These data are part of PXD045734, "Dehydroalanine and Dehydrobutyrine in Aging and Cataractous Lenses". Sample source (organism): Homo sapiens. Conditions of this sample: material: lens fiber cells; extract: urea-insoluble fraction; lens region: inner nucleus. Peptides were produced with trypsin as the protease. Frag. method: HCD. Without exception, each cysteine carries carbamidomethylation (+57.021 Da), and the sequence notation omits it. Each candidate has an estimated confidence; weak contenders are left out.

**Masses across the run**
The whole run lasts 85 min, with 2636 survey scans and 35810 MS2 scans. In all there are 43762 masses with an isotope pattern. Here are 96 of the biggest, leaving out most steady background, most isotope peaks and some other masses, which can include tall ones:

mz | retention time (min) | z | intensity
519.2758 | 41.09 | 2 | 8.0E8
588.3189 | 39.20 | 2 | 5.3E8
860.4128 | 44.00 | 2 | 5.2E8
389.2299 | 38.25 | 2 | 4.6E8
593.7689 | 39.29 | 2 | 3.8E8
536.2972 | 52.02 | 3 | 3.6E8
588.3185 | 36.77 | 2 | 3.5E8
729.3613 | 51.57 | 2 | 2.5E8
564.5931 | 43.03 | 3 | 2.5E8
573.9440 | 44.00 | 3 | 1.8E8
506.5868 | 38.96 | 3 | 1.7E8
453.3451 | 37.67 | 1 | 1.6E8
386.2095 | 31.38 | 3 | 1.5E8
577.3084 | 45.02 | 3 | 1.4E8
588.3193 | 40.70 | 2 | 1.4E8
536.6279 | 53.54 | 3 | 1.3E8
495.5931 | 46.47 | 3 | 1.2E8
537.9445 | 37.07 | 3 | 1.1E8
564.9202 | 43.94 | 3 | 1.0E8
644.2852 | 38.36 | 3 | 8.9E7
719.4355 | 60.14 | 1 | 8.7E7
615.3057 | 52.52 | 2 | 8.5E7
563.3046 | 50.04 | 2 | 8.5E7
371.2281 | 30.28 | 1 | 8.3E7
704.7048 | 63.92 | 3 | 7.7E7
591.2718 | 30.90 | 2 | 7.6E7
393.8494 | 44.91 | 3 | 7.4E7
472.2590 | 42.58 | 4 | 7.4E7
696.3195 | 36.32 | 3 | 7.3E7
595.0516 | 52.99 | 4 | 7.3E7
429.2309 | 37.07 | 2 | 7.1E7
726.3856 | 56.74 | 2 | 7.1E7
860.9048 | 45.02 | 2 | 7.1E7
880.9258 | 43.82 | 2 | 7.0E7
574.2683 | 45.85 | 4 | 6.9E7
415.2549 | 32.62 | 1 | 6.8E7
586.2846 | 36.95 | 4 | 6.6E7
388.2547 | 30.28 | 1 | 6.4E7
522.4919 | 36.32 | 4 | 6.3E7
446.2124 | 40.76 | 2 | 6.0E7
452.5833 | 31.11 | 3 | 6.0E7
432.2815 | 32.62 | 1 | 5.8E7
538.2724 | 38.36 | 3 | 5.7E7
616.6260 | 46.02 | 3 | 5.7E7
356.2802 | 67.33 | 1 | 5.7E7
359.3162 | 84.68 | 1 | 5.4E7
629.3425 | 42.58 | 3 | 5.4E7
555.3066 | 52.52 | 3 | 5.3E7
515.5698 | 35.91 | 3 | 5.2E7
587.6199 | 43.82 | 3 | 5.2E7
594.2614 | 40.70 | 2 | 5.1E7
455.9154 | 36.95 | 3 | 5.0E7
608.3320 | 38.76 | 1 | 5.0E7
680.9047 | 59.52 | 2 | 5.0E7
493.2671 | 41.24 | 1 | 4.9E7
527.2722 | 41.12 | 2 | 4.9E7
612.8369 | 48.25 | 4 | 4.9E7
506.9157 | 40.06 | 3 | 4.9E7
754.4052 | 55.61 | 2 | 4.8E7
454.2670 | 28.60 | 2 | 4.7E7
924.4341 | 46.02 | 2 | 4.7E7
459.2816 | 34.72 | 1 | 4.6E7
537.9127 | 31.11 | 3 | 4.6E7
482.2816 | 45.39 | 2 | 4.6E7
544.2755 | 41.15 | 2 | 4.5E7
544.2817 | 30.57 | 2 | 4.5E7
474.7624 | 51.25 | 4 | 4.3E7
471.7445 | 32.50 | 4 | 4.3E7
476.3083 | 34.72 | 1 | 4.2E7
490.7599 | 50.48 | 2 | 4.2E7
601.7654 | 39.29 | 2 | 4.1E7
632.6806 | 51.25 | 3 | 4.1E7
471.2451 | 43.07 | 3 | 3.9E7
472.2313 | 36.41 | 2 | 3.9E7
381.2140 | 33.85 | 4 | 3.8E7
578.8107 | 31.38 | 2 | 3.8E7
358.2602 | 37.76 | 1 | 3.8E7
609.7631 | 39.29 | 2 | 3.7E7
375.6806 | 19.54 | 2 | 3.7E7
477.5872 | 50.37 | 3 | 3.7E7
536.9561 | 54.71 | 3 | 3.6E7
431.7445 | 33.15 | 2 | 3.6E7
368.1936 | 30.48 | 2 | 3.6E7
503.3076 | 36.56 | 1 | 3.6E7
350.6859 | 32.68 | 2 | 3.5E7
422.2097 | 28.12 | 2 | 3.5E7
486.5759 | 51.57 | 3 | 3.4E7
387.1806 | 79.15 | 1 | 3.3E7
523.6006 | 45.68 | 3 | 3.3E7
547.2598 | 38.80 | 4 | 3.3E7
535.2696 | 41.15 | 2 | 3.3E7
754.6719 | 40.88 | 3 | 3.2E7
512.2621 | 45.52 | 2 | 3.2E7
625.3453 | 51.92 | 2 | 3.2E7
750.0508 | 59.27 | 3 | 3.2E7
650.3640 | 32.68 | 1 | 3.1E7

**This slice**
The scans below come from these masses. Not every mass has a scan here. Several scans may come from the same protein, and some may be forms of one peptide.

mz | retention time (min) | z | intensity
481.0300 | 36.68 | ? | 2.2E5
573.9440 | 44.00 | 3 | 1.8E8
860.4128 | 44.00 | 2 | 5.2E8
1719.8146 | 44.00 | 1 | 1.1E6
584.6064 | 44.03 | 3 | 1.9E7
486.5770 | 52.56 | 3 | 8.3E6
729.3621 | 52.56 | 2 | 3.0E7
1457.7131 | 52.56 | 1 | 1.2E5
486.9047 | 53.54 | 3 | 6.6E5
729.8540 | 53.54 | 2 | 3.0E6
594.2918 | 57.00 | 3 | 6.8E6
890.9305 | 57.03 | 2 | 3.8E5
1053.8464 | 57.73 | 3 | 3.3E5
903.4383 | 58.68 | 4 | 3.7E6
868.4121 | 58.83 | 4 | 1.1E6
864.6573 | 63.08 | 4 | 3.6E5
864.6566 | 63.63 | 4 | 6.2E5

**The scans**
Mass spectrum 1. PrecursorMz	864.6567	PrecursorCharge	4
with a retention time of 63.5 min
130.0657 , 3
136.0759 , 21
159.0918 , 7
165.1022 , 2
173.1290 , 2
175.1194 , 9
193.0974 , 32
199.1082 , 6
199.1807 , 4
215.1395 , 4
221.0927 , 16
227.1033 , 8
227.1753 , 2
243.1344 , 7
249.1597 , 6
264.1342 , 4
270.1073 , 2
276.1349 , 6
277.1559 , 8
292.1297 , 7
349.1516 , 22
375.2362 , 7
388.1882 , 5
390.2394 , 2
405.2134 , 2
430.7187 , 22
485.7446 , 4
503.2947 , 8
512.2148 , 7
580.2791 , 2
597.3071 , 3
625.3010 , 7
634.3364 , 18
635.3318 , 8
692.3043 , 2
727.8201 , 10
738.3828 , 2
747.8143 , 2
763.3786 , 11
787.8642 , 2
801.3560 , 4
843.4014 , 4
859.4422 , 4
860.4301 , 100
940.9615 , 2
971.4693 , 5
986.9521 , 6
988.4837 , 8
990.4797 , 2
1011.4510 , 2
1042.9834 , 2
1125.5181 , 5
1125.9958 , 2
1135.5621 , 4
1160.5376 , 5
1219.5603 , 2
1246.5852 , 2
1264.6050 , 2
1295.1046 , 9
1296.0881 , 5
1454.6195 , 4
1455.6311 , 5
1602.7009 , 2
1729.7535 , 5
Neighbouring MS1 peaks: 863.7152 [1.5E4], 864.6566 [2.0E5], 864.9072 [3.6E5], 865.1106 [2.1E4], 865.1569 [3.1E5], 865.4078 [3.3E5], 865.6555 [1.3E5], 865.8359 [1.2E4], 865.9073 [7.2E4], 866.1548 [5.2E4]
Fragment assignments: 175.1194: y1, 375.2362: y3, 503.2947: y4, 634.3364: y5, 763.3786: y6, 860.4301: y7, 430.7187: y7++, 988.4837: y8, 1135.5621: y9, 1160.5376: y18++, 1295.1046: y21++, 221.0927: b2, 349.1516: b3, 512.2148: b4, 625.3010: b5, 738.3828: b6, 1125.5181: b18++, 843.4014: y7-NH3, 971.4693: y8-NH3, 485.7446: y8-H2O++, 193.0974: a2, 597.3071: a5, 199.1082: internal EP-CO, 199.1807: internal LL-CO, 215.1395: internal LE-CO, 227.1033: internal EP, 227.1753: internal LL, 243.1344: internal LE, 249.1597: internal YL-CO, 264.1342: internal YQ-CO, 270.1073: internal PGD, 276.1349: internal FQ, 277.1559: internal YL, 292.1297: internal YQ, 390.2394: internal YLL, 405.2134: internal QYL, 136.0759: immonium Y, 159.0918: immonium W
Proposed sequence: GYQYLLEPGDFRHWN[Deamidated]EWGAFQPQ[Deamidated]MQSLR, probability 0.75
From: Beta-crystallin B1 (CRYBB1, P53674), if the peptide is right

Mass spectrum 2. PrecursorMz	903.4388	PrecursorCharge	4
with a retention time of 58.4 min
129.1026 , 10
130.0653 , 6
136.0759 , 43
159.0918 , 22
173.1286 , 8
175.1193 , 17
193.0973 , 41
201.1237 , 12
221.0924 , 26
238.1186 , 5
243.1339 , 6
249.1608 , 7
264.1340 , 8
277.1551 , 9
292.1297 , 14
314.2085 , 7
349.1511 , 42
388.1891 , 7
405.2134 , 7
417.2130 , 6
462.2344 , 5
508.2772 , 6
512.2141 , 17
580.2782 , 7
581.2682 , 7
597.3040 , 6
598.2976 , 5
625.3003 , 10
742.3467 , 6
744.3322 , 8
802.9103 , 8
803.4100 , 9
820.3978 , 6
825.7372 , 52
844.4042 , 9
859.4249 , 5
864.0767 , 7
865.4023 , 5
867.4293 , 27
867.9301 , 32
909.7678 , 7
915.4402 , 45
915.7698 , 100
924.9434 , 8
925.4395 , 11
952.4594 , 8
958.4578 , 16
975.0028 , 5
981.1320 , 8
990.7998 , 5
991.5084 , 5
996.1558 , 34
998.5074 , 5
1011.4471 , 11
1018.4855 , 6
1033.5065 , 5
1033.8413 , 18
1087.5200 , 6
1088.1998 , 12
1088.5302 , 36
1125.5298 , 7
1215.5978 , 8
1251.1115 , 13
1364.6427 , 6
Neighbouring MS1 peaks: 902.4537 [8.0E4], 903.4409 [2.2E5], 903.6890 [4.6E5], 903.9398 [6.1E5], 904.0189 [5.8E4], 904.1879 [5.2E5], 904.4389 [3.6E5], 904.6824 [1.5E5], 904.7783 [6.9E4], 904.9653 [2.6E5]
Fragment assignments: 175.1193: y1, 508.2772: y8++, 803.4100: y13++, 867.9301: y14++, 924.9434: y15++, 825.7372: y19+++, 864.0767: y20+++, 915.4402: y22+++, 958.4578: y23+++, 996.1558: y24+++, 1033.8413: y25+++, 1088.1998: y26+++, 221.0924: b2, 349.1511: b3, 512.2141: b4, 625.3003: b5, 867.4293: b7, 998.5074: y8-NH3, 859.4249: y14-NH3++, 193.0973: a2, 597.3040: a5, 173.1286: internal SL-CO, 201.1237: internal SL, 243.1339: internal LE, 249.1608: internal YL-CO, 264.1340: internal YQ-CO, 277.1551: internal YL, 292.1297: internal YQ, 405.2134: internal QYL, 136.0759: immonium Y, 159.0918: immonium W, 915.7698: y22+++ M+1, 925.4395: y15++ M+1, 1088.5302: y26+++ M+1
Proposed sequence: GYQYLLEPGDFRHWNEWGAFQ[Deamidated]PQMQSLRR, probability 0.55; else GYQYLLEPGDFRHWN[Deamidated]EWGAFQPQMQSLRR, probability 0.10; else GYQYLLEPGDFRHWNEWGAFQPQMQSLRR with an M+1 precursor, probability 0.10
From: Beta-crystallin B1 (CRYBB1, P53674), if the peptide is right

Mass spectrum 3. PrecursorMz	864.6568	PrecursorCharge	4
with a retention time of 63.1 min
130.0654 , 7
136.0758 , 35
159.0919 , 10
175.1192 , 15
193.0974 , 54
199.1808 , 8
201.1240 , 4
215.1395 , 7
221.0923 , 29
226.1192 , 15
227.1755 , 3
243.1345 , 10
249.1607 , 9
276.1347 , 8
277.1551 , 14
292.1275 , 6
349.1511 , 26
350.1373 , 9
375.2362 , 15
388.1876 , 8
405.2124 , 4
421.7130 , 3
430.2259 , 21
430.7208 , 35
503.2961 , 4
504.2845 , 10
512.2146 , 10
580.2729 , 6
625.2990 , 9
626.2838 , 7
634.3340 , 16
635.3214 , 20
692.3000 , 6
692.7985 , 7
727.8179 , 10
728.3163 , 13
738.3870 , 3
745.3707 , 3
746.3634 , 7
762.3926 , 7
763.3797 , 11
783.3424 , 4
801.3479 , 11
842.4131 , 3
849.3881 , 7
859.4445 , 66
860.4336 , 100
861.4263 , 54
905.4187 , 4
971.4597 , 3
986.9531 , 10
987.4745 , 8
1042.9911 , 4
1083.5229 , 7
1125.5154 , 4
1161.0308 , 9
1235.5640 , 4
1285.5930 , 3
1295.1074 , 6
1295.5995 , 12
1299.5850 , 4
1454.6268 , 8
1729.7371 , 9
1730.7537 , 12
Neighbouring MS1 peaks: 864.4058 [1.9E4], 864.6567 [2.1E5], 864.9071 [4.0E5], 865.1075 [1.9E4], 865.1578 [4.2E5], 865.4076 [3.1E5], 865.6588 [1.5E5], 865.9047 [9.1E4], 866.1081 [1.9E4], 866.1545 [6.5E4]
Fragment assignments: 175.1192: y1, 375.2362: y3, 504.2845: y4, 635.3214: y5, 763.3797: y6, 860.4336: y7, 430.7208: y7++, 1295.1074: y21++, 221.0923: b2, 349.1511: b3, 512.2146: b4, 625.2990: b5, 738.3870: b6, 1125.5154: b18++, 1161.0308: b19++, 745.3707: y6-H2O, 746.3634: y6-NH3, 842.4131: y7-H2O, 421.7130: y7-H2O++, 971.4597: y8-NH3, 193.0974: a2, 199.1808: internal LL-CO, 201.1240: internal SL, 215.1395: internal LE-CO, 226.1192: internal QP, 227.1755: internal LL, 243.1345: internal LE, 249.1607: internal YL-CO, 276.1347: internal FQ, 277.1551: internal YL, 405.2124: internal QYL, 136.0758: immonium Y, 159.0919: immonium W, 1295.5995: y21++ M+1
Proposed sequence: GYQYLLEPGDFRHWN[Deamidated]EWGAFQPQMQ[Deamidated]SLR, probability 0.50; else GYQYLLEPGDFRHWN[Deamidated]EWGAFQPQ[Deamidated]MQSLR, probability 0.35
From: Beta-crystallin B1 (CRYBB1, P53674)

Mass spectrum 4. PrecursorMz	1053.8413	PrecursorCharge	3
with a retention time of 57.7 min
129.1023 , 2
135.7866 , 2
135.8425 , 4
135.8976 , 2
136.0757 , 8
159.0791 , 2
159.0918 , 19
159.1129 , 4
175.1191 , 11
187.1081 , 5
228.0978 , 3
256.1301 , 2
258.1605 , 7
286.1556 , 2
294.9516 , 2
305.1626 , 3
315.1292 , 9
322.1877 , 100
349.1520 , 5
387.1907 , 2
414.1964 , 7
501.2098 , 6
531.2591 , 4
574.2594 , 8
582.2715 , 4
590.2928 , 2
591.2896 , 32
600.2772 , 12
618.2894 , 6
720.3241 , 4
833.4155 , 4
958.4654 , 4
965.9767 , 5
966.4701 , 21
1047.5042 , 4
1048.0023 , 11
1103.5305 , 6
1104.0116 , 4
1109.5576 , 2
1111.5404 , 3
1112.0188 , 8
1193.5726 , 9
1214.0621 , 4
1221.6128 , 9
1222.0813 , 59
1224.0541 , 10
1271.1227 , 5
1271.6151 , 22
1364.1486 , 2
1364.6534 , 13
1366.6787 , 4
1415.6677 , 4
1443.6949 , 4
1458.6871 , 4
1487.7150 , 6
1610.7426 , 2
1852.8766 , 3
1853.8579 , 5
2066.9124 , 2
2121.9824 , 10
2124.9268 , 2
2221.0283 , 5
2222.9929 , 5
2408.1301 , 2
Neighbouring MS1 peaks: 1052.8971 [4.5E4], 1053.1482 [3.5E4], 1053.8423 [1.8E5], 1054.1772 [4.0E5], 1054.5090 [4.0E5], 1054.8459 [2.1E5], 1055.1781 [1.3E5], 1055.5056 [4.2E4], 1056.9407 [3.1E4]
Fragment assignments: 175.1191: y1, 322.1877: y2, 591.2896: y5, 720.3241: y6, 833.4155: y7, 1109.5576: y9, 1458.6871: y12, 966.4701: y16++, 1048.0023: y17++, 1112.0188: y18++, 1193.5726: y19++, 1222.0813: y20++, 1271.6151: y21++, 1364.6534: y22++, 1443.6949: y24++, 187.1081: b2, 618.2894: b6, 305.1626: y2-NH3, 574.2594: y5-NH3, 1103.5305: y18-NH3++, 256.1301: b3-H2O, 414.1964: b5-H2O, 600.2772: b6-H2O, 1047.5042: b10-H2O, 159.1129: a2, 590.2928: a6, 258.1605: internal WV-CO, 286.1556: internal WV, 349.1520: internal GYQ, 136.0757: immonium Y, 159.0918: immonium W
Proposed sequence: VSSGTWVGYQYPGYRGYQ[Deamidated]YLLEPGDFR, probability 0.90
From: Beta-crystallin B1 (CRYBB1, P53674)

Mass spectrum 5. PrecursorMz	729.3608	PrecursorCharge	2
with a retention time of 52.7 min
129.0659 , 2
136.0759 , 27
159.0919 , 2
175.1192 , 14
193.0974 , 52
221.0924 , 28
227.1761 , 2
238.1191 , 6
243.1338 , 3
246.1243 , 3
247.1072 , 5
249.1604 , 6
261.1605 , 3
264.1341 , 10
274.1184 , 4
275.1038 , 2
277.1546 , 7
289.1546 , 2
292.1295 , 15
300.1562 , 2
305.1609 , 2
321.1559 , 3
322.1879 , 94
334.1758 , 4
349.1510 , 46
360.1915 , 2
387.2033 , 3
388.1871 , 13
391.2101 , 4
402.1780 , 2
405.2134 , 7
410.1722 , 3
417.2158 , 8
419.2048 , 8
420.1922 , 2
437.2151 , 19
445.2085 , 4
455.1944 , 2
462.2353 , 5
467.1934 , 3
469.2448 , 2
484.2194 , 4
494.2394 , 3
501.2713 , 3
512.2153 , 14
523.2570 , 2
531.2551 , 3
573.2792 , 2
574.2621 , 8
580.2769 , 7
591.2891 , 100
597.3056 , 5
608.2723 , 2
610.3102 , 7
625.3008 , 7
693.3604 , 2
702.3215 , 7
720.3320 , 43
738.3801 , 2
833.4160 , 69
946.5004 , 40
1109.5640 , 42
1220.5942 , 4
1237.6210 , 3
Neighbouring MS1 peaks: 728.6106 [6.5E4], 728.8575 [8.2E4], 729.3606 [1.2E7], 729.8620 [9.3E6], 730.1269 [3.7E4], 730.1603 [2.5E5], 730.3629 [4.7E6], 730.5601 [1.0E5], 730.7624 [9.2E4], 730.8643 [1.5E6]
Against scan 4, the neutral mass is about 1701.80 Da lighter. Recurring here: that scan's y1, y2, y5, y6, y7 and y9.
Fragment assignments: 175.1192: y1, 322.1879: y2, 437.2151: y3, 494.2394: y4, 591.2891: y5, 720.3320: y6, 833.4160: y7, 417.2158: y7++, 946.5004: y8, 1109.5640: y9, 1237.6210: y10, 221.0924: b2, 349.1510: b3, 512.2153: b4, 625.3008: b5, 738.3801: b6, 305.1609: y2-NH3, 419.2048: y3-H2O, 420.1922: y3-NH3, 573.2792: y5-H2O, 574.2621: y5-NH3, 702.3215: y6-H2O, 1220.5942: y10-NH3, 610.3102: y10-H2O++, 608.2723: b5-NH3, 193.0974: a2, 321.1559: a3, 484.2194: a4, 597.3056: a5, 227.1761: internal LL, 243.1338: internal LE, 249.1604: internal YL-CO, 264.1341: internal YQ-CO, 277.1546: internal YL, 292.1295: internal YQ, 405.2134: internal QYL, 455.1944: internal YQY, 136.0759: immonium Y
Proposed sequence: GYQYLLEPGDFR, probability 0.99
From: Beta-crystallin B1 (CRYBB1, P53674)

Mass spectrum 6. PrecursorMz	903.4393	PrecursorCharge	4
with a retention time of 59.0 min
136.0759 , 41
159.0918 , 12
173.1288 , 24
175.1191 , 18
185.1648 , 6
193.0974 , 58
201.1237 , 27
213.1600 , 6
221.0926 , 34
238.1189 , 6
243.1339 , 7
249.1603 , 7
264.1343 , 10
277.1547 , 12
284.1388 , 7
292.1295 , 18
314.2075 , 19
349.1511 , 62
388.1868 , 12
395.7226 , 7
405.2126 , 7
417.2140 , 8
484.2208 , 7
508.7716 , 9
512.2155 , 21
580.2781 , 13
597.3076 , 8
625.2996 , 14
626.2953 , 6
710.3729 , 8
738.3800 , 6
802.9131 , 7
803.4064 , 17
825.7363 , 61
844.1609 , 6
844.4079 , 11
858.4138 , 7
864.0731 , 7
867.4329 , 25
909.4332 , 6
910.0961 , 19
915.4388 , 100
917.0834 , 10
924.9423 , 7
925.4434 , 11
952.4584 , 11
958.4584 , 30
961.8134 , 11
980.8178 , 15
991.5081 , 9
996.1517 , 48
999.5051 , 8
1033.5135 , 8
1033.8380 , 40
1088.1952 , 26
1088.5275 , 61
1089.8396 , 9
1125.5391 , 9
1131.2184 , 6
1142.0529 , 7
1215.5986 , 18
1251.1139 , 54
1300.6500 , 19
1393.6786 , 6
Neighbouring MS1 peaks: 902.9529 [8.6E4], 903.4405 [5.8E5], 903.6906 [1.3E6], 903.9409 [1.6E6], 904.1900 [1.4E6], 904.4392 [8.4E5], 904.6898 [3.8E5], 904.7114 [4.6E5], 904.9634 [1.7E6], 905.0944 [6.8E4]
Against scan 5, the neutral mass is about 2153.02 Da heavier. The peaks in common include that scan's b2, b3, b4, b5, b6 and y1.
Fragment assignments: 175.1191: y1, 395.7226: y6++, 508.7716: y8++, 710.3729: y12++, 803.4064: y13++, 924.9423: y15++, 825.7363: y19+++, 864.0731: y20+++, 915.4388: y22+++, 958.4584: y23+++, 996.1517: y24+++, 1033.8380: y25+++, 1088.1952: y26+++, 221.0926: b2, 349.1511: b3, 512.2155: b4, 625.2996: b5, 738.3800: b6, 867.4329: b7, 626.2953: b15+++, 999.5051: y8-NH3, 193.0974: a2, 484.2208: a4, 597.3076: a5, 173.1288: internal SL-CO, 201.1237: internal SL, 243.1339: internal LE, 249.1603: internal YL-CO, 264.1343: internal YQ-CO, 277.1547: internal YL, 292.1295: internal YQ, 405.2126: internal QYL, 136.0759: immonium Y, 159.0918: immonium W, 925.4434: y15++ M+1, 1088.5275: y26+++ M+1
Proposed sequence: GYQYLLEPGDFRHWNEWGAFQPQ[Deamidated]MQSLRR, probability 0.75; else GYQYLLEPGDFRHWNEWGAFQPQMQ[Deamidated]SLRR, probability 0.20
From: Beta-crystallin B1 (CRYBB1, P53674)

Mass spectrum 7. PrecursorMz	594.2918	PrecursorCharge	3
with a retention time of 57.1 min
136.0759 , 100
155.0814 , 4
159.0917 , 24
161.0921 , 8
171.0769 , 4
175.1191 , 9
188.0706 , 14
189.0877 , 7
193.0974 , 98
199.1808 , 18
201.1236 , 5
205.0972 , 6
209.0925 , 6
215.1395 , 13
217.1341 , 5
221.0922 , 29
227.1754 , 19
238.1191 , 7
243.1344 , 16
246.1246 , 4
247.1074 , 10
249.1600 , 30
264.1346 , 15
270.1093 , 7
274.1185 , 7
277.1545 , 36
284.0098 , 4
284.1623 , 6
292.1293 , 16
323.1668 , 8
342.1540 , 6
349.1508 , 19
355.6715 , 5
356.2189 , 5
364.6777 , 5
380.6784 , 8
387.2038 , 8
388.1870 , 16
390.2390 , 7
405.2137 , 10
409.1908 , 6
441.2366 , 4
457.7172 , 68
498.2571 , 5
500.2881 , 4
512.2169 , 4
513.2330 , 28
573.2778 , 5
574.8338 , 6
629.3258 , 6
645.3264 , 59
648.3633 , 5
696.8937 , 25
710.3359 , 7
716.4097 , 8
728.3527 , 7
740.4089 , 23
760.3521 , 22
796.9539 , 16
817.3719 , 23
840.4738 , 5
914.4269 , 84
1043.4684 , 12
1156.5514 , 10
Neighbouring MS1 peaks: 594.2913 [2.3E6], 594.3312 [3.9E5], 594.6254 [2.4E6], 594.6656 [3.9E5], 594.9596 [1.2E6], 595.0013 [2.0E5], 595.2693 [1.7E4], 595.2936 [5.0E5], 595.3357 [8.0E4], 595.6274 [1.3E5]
Relative to scan 5, this peptide measures about 323.15 Da heavier. Recurring here: scan 5's b2, b3 and b4. Moved by the same mass: that scan's y1 to 498.2571 (y3 here), y2 to 645.3264 (y4 here), y3 to 760.3521 (y5 here), y4 to 817.3719 (y6 here), y5 to 914.4269 (y7 here).
Fragment assignments: 205.0972: y1, 342.1540: y2, 498.2571: y3, 645.3264: y4, 323.1668: y4++, 760.3521: y5, 380.6784: y5++, 817.3719: y6, 409.1908: y6++, 914.4269: y7, 457.7172: y7++, 1043.4684: y8, 1156.5514: y9, 221.0922: b2, 349.1508: b3, 512.2169: b4, 513.2330: y8-H2O++, 193.0974: a2, 155.0814: internal PG, 199.1808: internal LL-CO, 215.1395: internal LE-CO, 227.1754: internal LL, 243.1344: internal LE, 249.1600: internal YL-CO, 264.1346: internal YQ-CO, 270.1093: internal PGD, 277.1545: internal YL, 292.1293: internal YQ, 356.2189: internal LLE, 390.2390: internal YLL, 405.2137: internal QYL, 441.2366: internal FRH, 573.2778: internal PGDFR, 710.3359: internal PGDFRH, 136.0759: immonium Y, 159.0917: immonium W
Proposed sequence: GYQYLLEPGDFRHW, probability 0.99
From: Beta-crystallin B1 (CRYBB1, P53674)

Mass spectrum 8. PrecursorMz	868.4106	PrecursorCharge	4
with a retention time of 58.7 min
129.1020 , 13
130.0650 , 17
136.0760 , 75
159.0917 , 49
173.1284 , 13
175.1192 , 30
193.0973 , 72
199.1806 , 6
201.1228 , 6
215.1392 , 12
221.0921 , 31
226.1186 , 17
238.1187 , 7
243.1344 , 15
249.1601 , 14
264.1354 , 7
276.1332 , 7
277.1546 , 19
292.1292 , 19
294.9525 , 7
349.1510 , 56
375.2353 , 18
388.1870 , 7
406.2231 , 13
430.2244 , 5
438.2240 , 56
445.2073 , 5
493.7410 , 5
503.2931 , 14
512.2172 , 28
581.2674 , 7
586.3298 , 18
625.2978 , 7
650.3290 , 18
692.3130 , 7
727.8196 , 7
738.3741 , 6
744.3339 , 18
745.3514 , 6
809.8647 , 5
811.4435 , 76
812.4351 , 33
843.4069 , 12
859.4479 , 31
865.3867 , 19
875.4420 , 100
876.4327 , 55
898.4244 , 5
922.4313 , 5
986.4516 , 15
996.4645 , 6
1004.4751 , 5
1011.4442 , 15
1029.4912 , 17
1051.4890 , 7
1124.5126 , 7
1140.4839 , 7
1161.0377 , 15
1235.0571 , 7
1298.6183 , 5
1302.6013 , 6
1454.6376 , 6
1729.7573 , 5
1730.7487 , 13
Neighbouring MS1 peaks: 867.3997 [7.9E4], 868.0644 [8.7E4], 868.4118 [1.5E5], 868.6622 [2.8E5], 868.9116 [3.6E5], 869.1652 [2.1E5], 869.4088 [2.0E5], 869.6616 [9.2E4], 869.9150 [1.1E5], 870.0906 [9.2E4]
Fragment assignments: 175.1192: y1, 375.2353: y3, 503.2931: y4, 650.3290: y5, 875.4420: y7, 438.2240: y7++, 1302.6013: y21++, 221.0921: b2, 349.1510: b3, 512.2172: b4, 625.2978: b5, 586.3298: y5-CH4SO, 811.4435: y7-CH4SO, 406.2231: y7-CH4SO++, 493.7410: y8-NH3++, 1004.4751: b9-NH3, 193.0973: a2, 173.1284: internal SL-CO, 201.1228: internal SL, 215.1392: internal LE-CO, 226.1186: internal QP, 243.1344: internal LE, 249.1601: internal YL-CO, 264.1354: internal YQ-CO, 276.1332: internal FQ, 277.1546: internal YL, 292.1292: internal YQ, 136.0760: immonium Y, 159.0917: immonium W
Proposed sequence: GYQYLLEPGDFRHWN[Deamidated]EWGAFQPQM[Oxidation]QSLR, probability 0.45; else GYQYLLEPGDFRHWNEWGAFQ[Deamidated]PQM[Oxidation]QSLR, probability 0.30
From: Beta-crystallin B1 (CRYBB1, P53674), if the peptide is right

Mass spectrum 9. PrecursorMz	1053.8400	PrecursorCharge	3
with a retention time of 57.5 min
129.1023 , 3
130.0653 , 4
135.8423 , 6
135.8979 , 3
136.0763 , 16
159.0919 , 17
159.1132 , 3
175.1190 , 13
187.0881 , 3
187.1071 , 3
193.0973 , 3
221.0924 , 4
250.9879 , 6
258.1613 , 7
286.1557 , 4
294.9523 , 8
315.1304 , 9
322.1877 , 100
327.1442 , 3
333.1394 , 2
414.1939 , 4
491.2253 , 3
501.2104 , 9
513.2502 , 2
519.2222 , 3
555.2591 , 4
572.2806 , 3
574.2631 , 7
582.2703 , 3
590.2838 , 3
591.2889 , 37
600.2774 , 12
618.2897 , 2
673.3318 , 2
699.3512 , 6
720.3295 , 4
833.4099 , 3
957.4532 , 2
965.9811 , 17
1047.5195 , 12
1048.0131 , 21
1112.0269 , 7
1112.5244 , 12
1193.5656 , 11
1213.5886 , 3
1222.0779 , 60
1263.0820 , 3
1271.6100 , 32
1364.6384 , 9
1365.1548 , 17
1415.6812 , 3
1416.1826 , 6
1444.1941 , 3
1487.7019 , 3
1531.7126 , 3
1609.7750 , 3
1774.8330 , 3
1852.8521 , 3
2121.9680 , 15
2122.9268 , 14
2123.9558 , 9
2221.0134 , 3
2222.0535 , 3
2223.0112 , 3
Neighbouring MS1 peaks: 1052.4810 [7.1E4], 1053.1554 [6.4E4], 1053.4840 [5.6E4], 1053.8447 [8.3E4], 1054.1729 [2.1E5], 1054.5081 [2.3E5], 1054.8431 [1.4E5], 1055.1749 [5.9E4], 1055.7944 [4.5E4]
Same precursor as scan 4 and at about the same time. A modification may sit on another residue here, which would move the fragments between the two sites. The peaks in common include scan 4's y5, y6, y7, y18++, y19++, y20++, y21++ and y22++.
Fragment assignments: 175.1190: y1, 322.1877: y2, 591.2889: y5, 720.3295: y6, 833.4099: y7, 965.9811: y16++, 1047.5195: y17++, 2223.0112: y18, 1112.0269: y18++, 1193.5656: y19++, 1222.0779: y20++, 1271.6100: y21++, 1364.6384: y22++, 187.1071: b2, 618.2897: b6, 574.2631: y5-NH3, 957.4532: y16-NH3++, 1263.0820: y21-NH3++, 414.1939: b5-H2O, 600.2774: b6-H2O, 699.3512: b7-H2O, 159.1132: a2, 193.0973: internal GY-CO, 221.0924: internal GY, 258.1613: internal WV-CO, 286.1557: internal WV, 333.1394: internal SSGT, 136.0763: immonium Y, 159.0919: immonium W, 1048.0131: y17++ M+1, 1112.5244: y18++ M+1
Proposed sequence: VSSGTWVGYQ[Deamidated]YPGYRGYQYLLEPGDFR, probability 0.95
From: Beta-crystallin B1 (CRYBB1, P53674)

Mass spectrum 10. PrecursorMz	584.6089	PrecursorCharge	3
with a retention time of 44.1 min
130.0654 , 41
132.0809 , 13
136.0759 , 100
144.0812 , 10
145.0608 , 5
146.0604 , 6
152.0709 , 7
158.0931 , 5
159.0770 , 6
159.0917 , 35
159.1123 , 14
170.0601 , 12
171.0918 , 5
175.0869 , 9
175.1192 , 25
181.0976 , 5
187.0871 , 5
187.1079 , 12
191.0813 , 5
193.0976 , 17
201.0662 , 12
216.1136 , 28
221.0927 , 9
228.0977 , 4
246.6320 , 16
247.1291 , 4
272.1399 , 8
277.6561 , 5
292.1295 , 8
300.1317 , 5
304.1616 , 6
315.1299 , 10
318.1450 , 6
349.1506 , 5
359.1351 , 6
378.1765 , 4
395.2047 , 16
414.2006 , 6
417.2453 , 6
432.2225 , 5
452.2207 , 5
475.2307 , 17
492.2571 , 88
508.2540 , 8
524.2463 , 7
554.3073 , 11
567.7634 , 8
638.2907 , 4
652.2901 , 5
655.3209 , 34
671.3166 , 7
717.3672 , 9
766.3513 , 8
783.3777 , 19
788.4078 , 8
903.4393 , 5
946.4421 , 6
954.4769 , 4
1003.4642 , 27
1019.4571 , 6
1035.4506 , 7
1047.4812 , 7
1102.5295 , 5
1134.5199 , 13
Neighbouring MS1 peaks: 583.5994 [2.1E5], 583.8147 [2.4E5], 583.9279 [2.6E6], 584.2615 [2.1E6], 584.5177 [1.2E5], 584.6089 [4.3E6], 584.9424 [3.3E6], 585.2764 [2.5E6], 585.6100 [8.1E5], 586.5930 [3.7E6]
Fragment assignments: no assignments
Proposed sequence: no reliable match

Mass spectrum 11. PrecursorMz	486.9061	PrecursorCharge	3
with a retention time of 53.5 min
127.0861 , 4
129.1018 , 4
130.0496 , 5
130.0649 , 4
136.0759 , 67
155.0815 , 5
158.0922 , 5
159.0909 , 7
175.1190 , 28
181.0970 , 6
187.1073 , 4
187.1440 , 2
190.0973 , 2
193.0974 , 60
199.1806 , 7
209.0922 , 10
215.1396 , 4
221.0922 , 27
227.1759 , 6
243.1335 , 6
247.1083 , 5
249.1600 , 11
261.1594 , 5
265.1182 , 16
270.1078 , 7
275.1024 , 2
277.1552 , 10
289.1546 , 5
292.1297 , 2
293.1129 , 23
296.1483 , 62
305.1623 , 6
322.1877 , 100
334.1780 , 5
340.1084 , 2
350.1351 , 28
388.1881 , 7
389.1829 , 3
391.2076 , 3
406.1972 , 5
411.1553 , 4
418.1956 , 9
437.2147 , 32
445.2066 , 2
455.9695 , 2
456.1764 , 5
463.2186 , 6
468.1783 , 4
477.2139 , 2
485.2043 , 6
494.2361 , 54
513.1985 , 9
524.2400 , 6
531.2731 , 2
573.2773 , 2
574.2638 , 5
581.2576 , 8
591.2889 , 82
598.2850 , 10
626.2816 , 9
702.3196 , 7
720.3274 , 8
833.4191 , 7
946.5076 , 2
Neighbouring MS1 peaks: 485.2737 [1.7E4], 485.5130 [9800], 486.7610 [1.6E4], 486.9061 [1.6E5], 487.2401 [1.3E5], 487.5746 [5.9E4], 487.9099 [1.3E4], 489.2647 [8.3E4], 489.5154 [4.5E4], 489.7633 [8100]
Compared with scan 5, this peptide measures about 0.99 Da heavier. Shared peaks include scan 5's y1, y2, y3, y4, y5, y6, y7 and y8. Moved by the same mass: scan 5's b3 to 350.1351, b4 to 513.1985, b5 to 626.2816.
Fragment assignments: 175.1190: y1, 322.1877: y2, 437.2147: y3, 494.2361: y4, 591.2889: y5, 296.1483: y5++, 720.3274: y6, 833.4191: y7, 946.5076: y8, 221.0922: b2, 350.1351: b3, 513.1985: b4, 626.2816: b5, 158.0922: y1-NH3, 305.1623: y2-NH3, 477.2139: y4-NH3, 573.2773: y5-H2O, 574.2638: y5-NH3, 702.3196: y6-H2O, 193.0974: a2, 485.2043: a4, 598.2850: a5, 127.0861: internal PG-CO, 155.0815: internal PG, 199.1806: internal LL-CO, 215.1396: internal LE-CO, 227.1759: internal LL, 243.1335: internal LE, 249.1600: internal YL-CO, 265.1182: internal YQ[Deamidated]-CO, 270.1078: internal PGD, 277.1552: internal YL, 293.1129: internal YQ[Deamidated], 406.1972: internal Q[Deamidated]YL, 456.1764: internal YQ[Deamidated]Y, 136.0759: immonium Y
Proposed sequence: GYQ[Deamidated]YLLEPGDFR, probability 0.99
From: Beta-crystallin B1 (CRYBB1, P53674)

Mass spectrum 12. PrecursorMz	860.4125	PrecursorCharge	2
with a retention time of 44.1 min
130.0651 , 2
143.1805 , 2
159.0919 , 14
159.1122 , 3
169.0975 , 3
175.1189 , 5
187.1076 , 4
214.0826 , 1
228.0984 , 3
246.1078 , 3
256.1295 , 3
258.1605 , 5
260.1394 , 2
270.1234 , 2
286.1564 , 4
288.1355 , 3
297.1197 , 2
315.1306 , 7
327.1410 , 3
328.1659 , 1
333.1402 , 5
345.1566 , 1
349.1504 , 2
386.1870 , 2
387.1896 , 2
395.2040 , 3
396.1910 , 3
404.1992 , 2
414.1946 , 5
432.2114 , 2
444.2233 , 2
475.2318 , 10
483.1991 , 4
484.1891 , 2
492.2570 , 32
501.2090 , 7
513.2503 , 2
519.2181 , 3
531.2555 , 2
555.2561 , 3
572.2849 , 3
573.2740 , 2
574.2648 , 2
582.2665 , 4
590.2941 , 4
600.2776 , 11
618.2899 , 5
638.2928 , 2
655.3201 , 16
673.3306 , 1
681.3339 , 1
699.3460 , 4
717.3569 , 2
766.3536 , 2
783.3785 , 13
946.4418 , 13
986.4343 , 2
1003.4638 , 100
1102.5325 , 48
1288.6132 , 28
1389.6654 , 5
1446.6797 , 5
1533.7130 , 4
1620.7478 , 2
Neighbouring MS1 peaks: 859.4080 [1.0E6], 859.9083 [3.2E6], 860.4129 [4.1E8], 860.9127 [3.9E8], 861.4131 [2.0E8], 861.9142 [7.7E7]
Against scan 9, the neutral mass is about 1439.69 Da lighter. Recurring here: that scan's b2, b6 and y1.
Fragment assignments: 175.1189: y1, 395.2040: y3, 492.2570: y4, 655.3201: y5, 783.3785: y6, 946.4418: y7, 1003.4638: y8, 1102.5325: y9, 1288.6132: y10, 1389.6654: y11, 1446.6797: y12, 1533.7130: y13, 1620.7478: y14, 187.1076: b2, 432.2114: b5, 618.2899: b6, 717.3569: b7, 475.2318: y4-NH3, 638.2928: y5-NH3, 766.3536: y6-NH3, 986.4343: y8-NH3, 169.0975: b2-H2O, 256.1295: b3-H2O, 414.1946: b5-H2O, 600.2776: b6-H2O, 699.3460: b7-H2O, 159.1122: a2, 590.2941: a6, 228.0984: internal SGT-H2O, 246.1078: internal SGT, 258.1605: internal WV-CO, 260.1394: internal TW-CO, 270.1234: internal TW-H2O, 286.1564: internal WV, 288.1355: internal TW, 333.1402: internal SSGT, 345.1566: internal GTW, 349.1504: internal GYQ, 444.2233: internal GTWV, 159.0919: immonium W
Proposed sequence: VSSGTWVGYQYPGYR, probability 0.99
From: Beta-crystallin B1 (CRYBB1, P53674)

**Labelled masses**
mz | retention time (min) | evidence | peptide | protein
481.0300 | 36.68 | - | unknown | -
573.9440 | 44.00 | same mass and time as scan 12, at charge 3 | VSSGTWVGYQYPGYR | CRYBB1
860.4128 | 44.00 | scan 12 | VSSGTWVGYQYPGYR | CRYBB1
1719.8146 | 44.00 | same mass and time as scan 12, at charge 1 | VSSGTWVGYQYPGYR | CRYBB1
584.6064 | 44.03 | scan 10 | unknown | -
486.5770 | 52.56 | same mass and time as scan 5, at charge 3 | GYQYLLEPGDFR | CRYBB1
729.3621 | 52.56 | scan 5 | GYQYLLEPGDFR | CRYBB1
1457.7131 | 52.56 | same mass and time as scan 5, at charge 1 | GYQYLLEPGDFR | CRYBB1
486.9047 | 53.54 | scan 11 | GYQ[Deamidated]YLLEPGDFR | CRYBB1
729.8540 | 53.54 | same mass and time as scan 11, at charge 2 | GYQ[Deamidated]YLLEPGDFR | CRYBB1
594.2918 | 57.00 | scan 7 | GYQYLLEPGDFRHW | CRYBB1
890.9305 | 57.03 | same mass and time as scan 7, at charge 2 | GYQYLLEPGDFRHW | CRYBB1
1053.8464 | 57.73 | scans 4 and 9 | VSSGTWVGYQ[Deamidated]YPGYRGYQYLLEPGDFR | CRYBB1
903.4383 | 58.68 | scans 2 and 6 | GYQYLLEPGDFRHWNEWGAFQPQ[Deamidated]MQSLRR (site uncertain) | CRYBB1
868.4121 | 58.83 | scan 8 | GYQYLLEPGDFRHWN[Deamidated]EWGAFQPQM[Oxidation]QSLR (only a guess) | CRYBB1, if the peptide is right
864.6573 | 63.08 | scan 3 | GYQYLLEPGDFRHWN[Deamidated]EWGAFQPQMQ[Deamidated]SLR (site uncertain) | CRYBB1
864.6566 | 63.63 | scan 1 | GYQYLLEPGDFRHWN[Deamidated]EWGAFQPQ[Deamidated]MQSLR (uncertain) | CRYBB1, if the peptide is right

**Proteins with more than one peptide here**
- Scans 3, 4, 5, 6, 7, 9, 11 and 12: 6 peptides of Beta-crystallin B1 (CRYBB1, P53674). These scans cover residues 188-231 of its 252 residues. Scans 1, 2 and 8 may belong here too.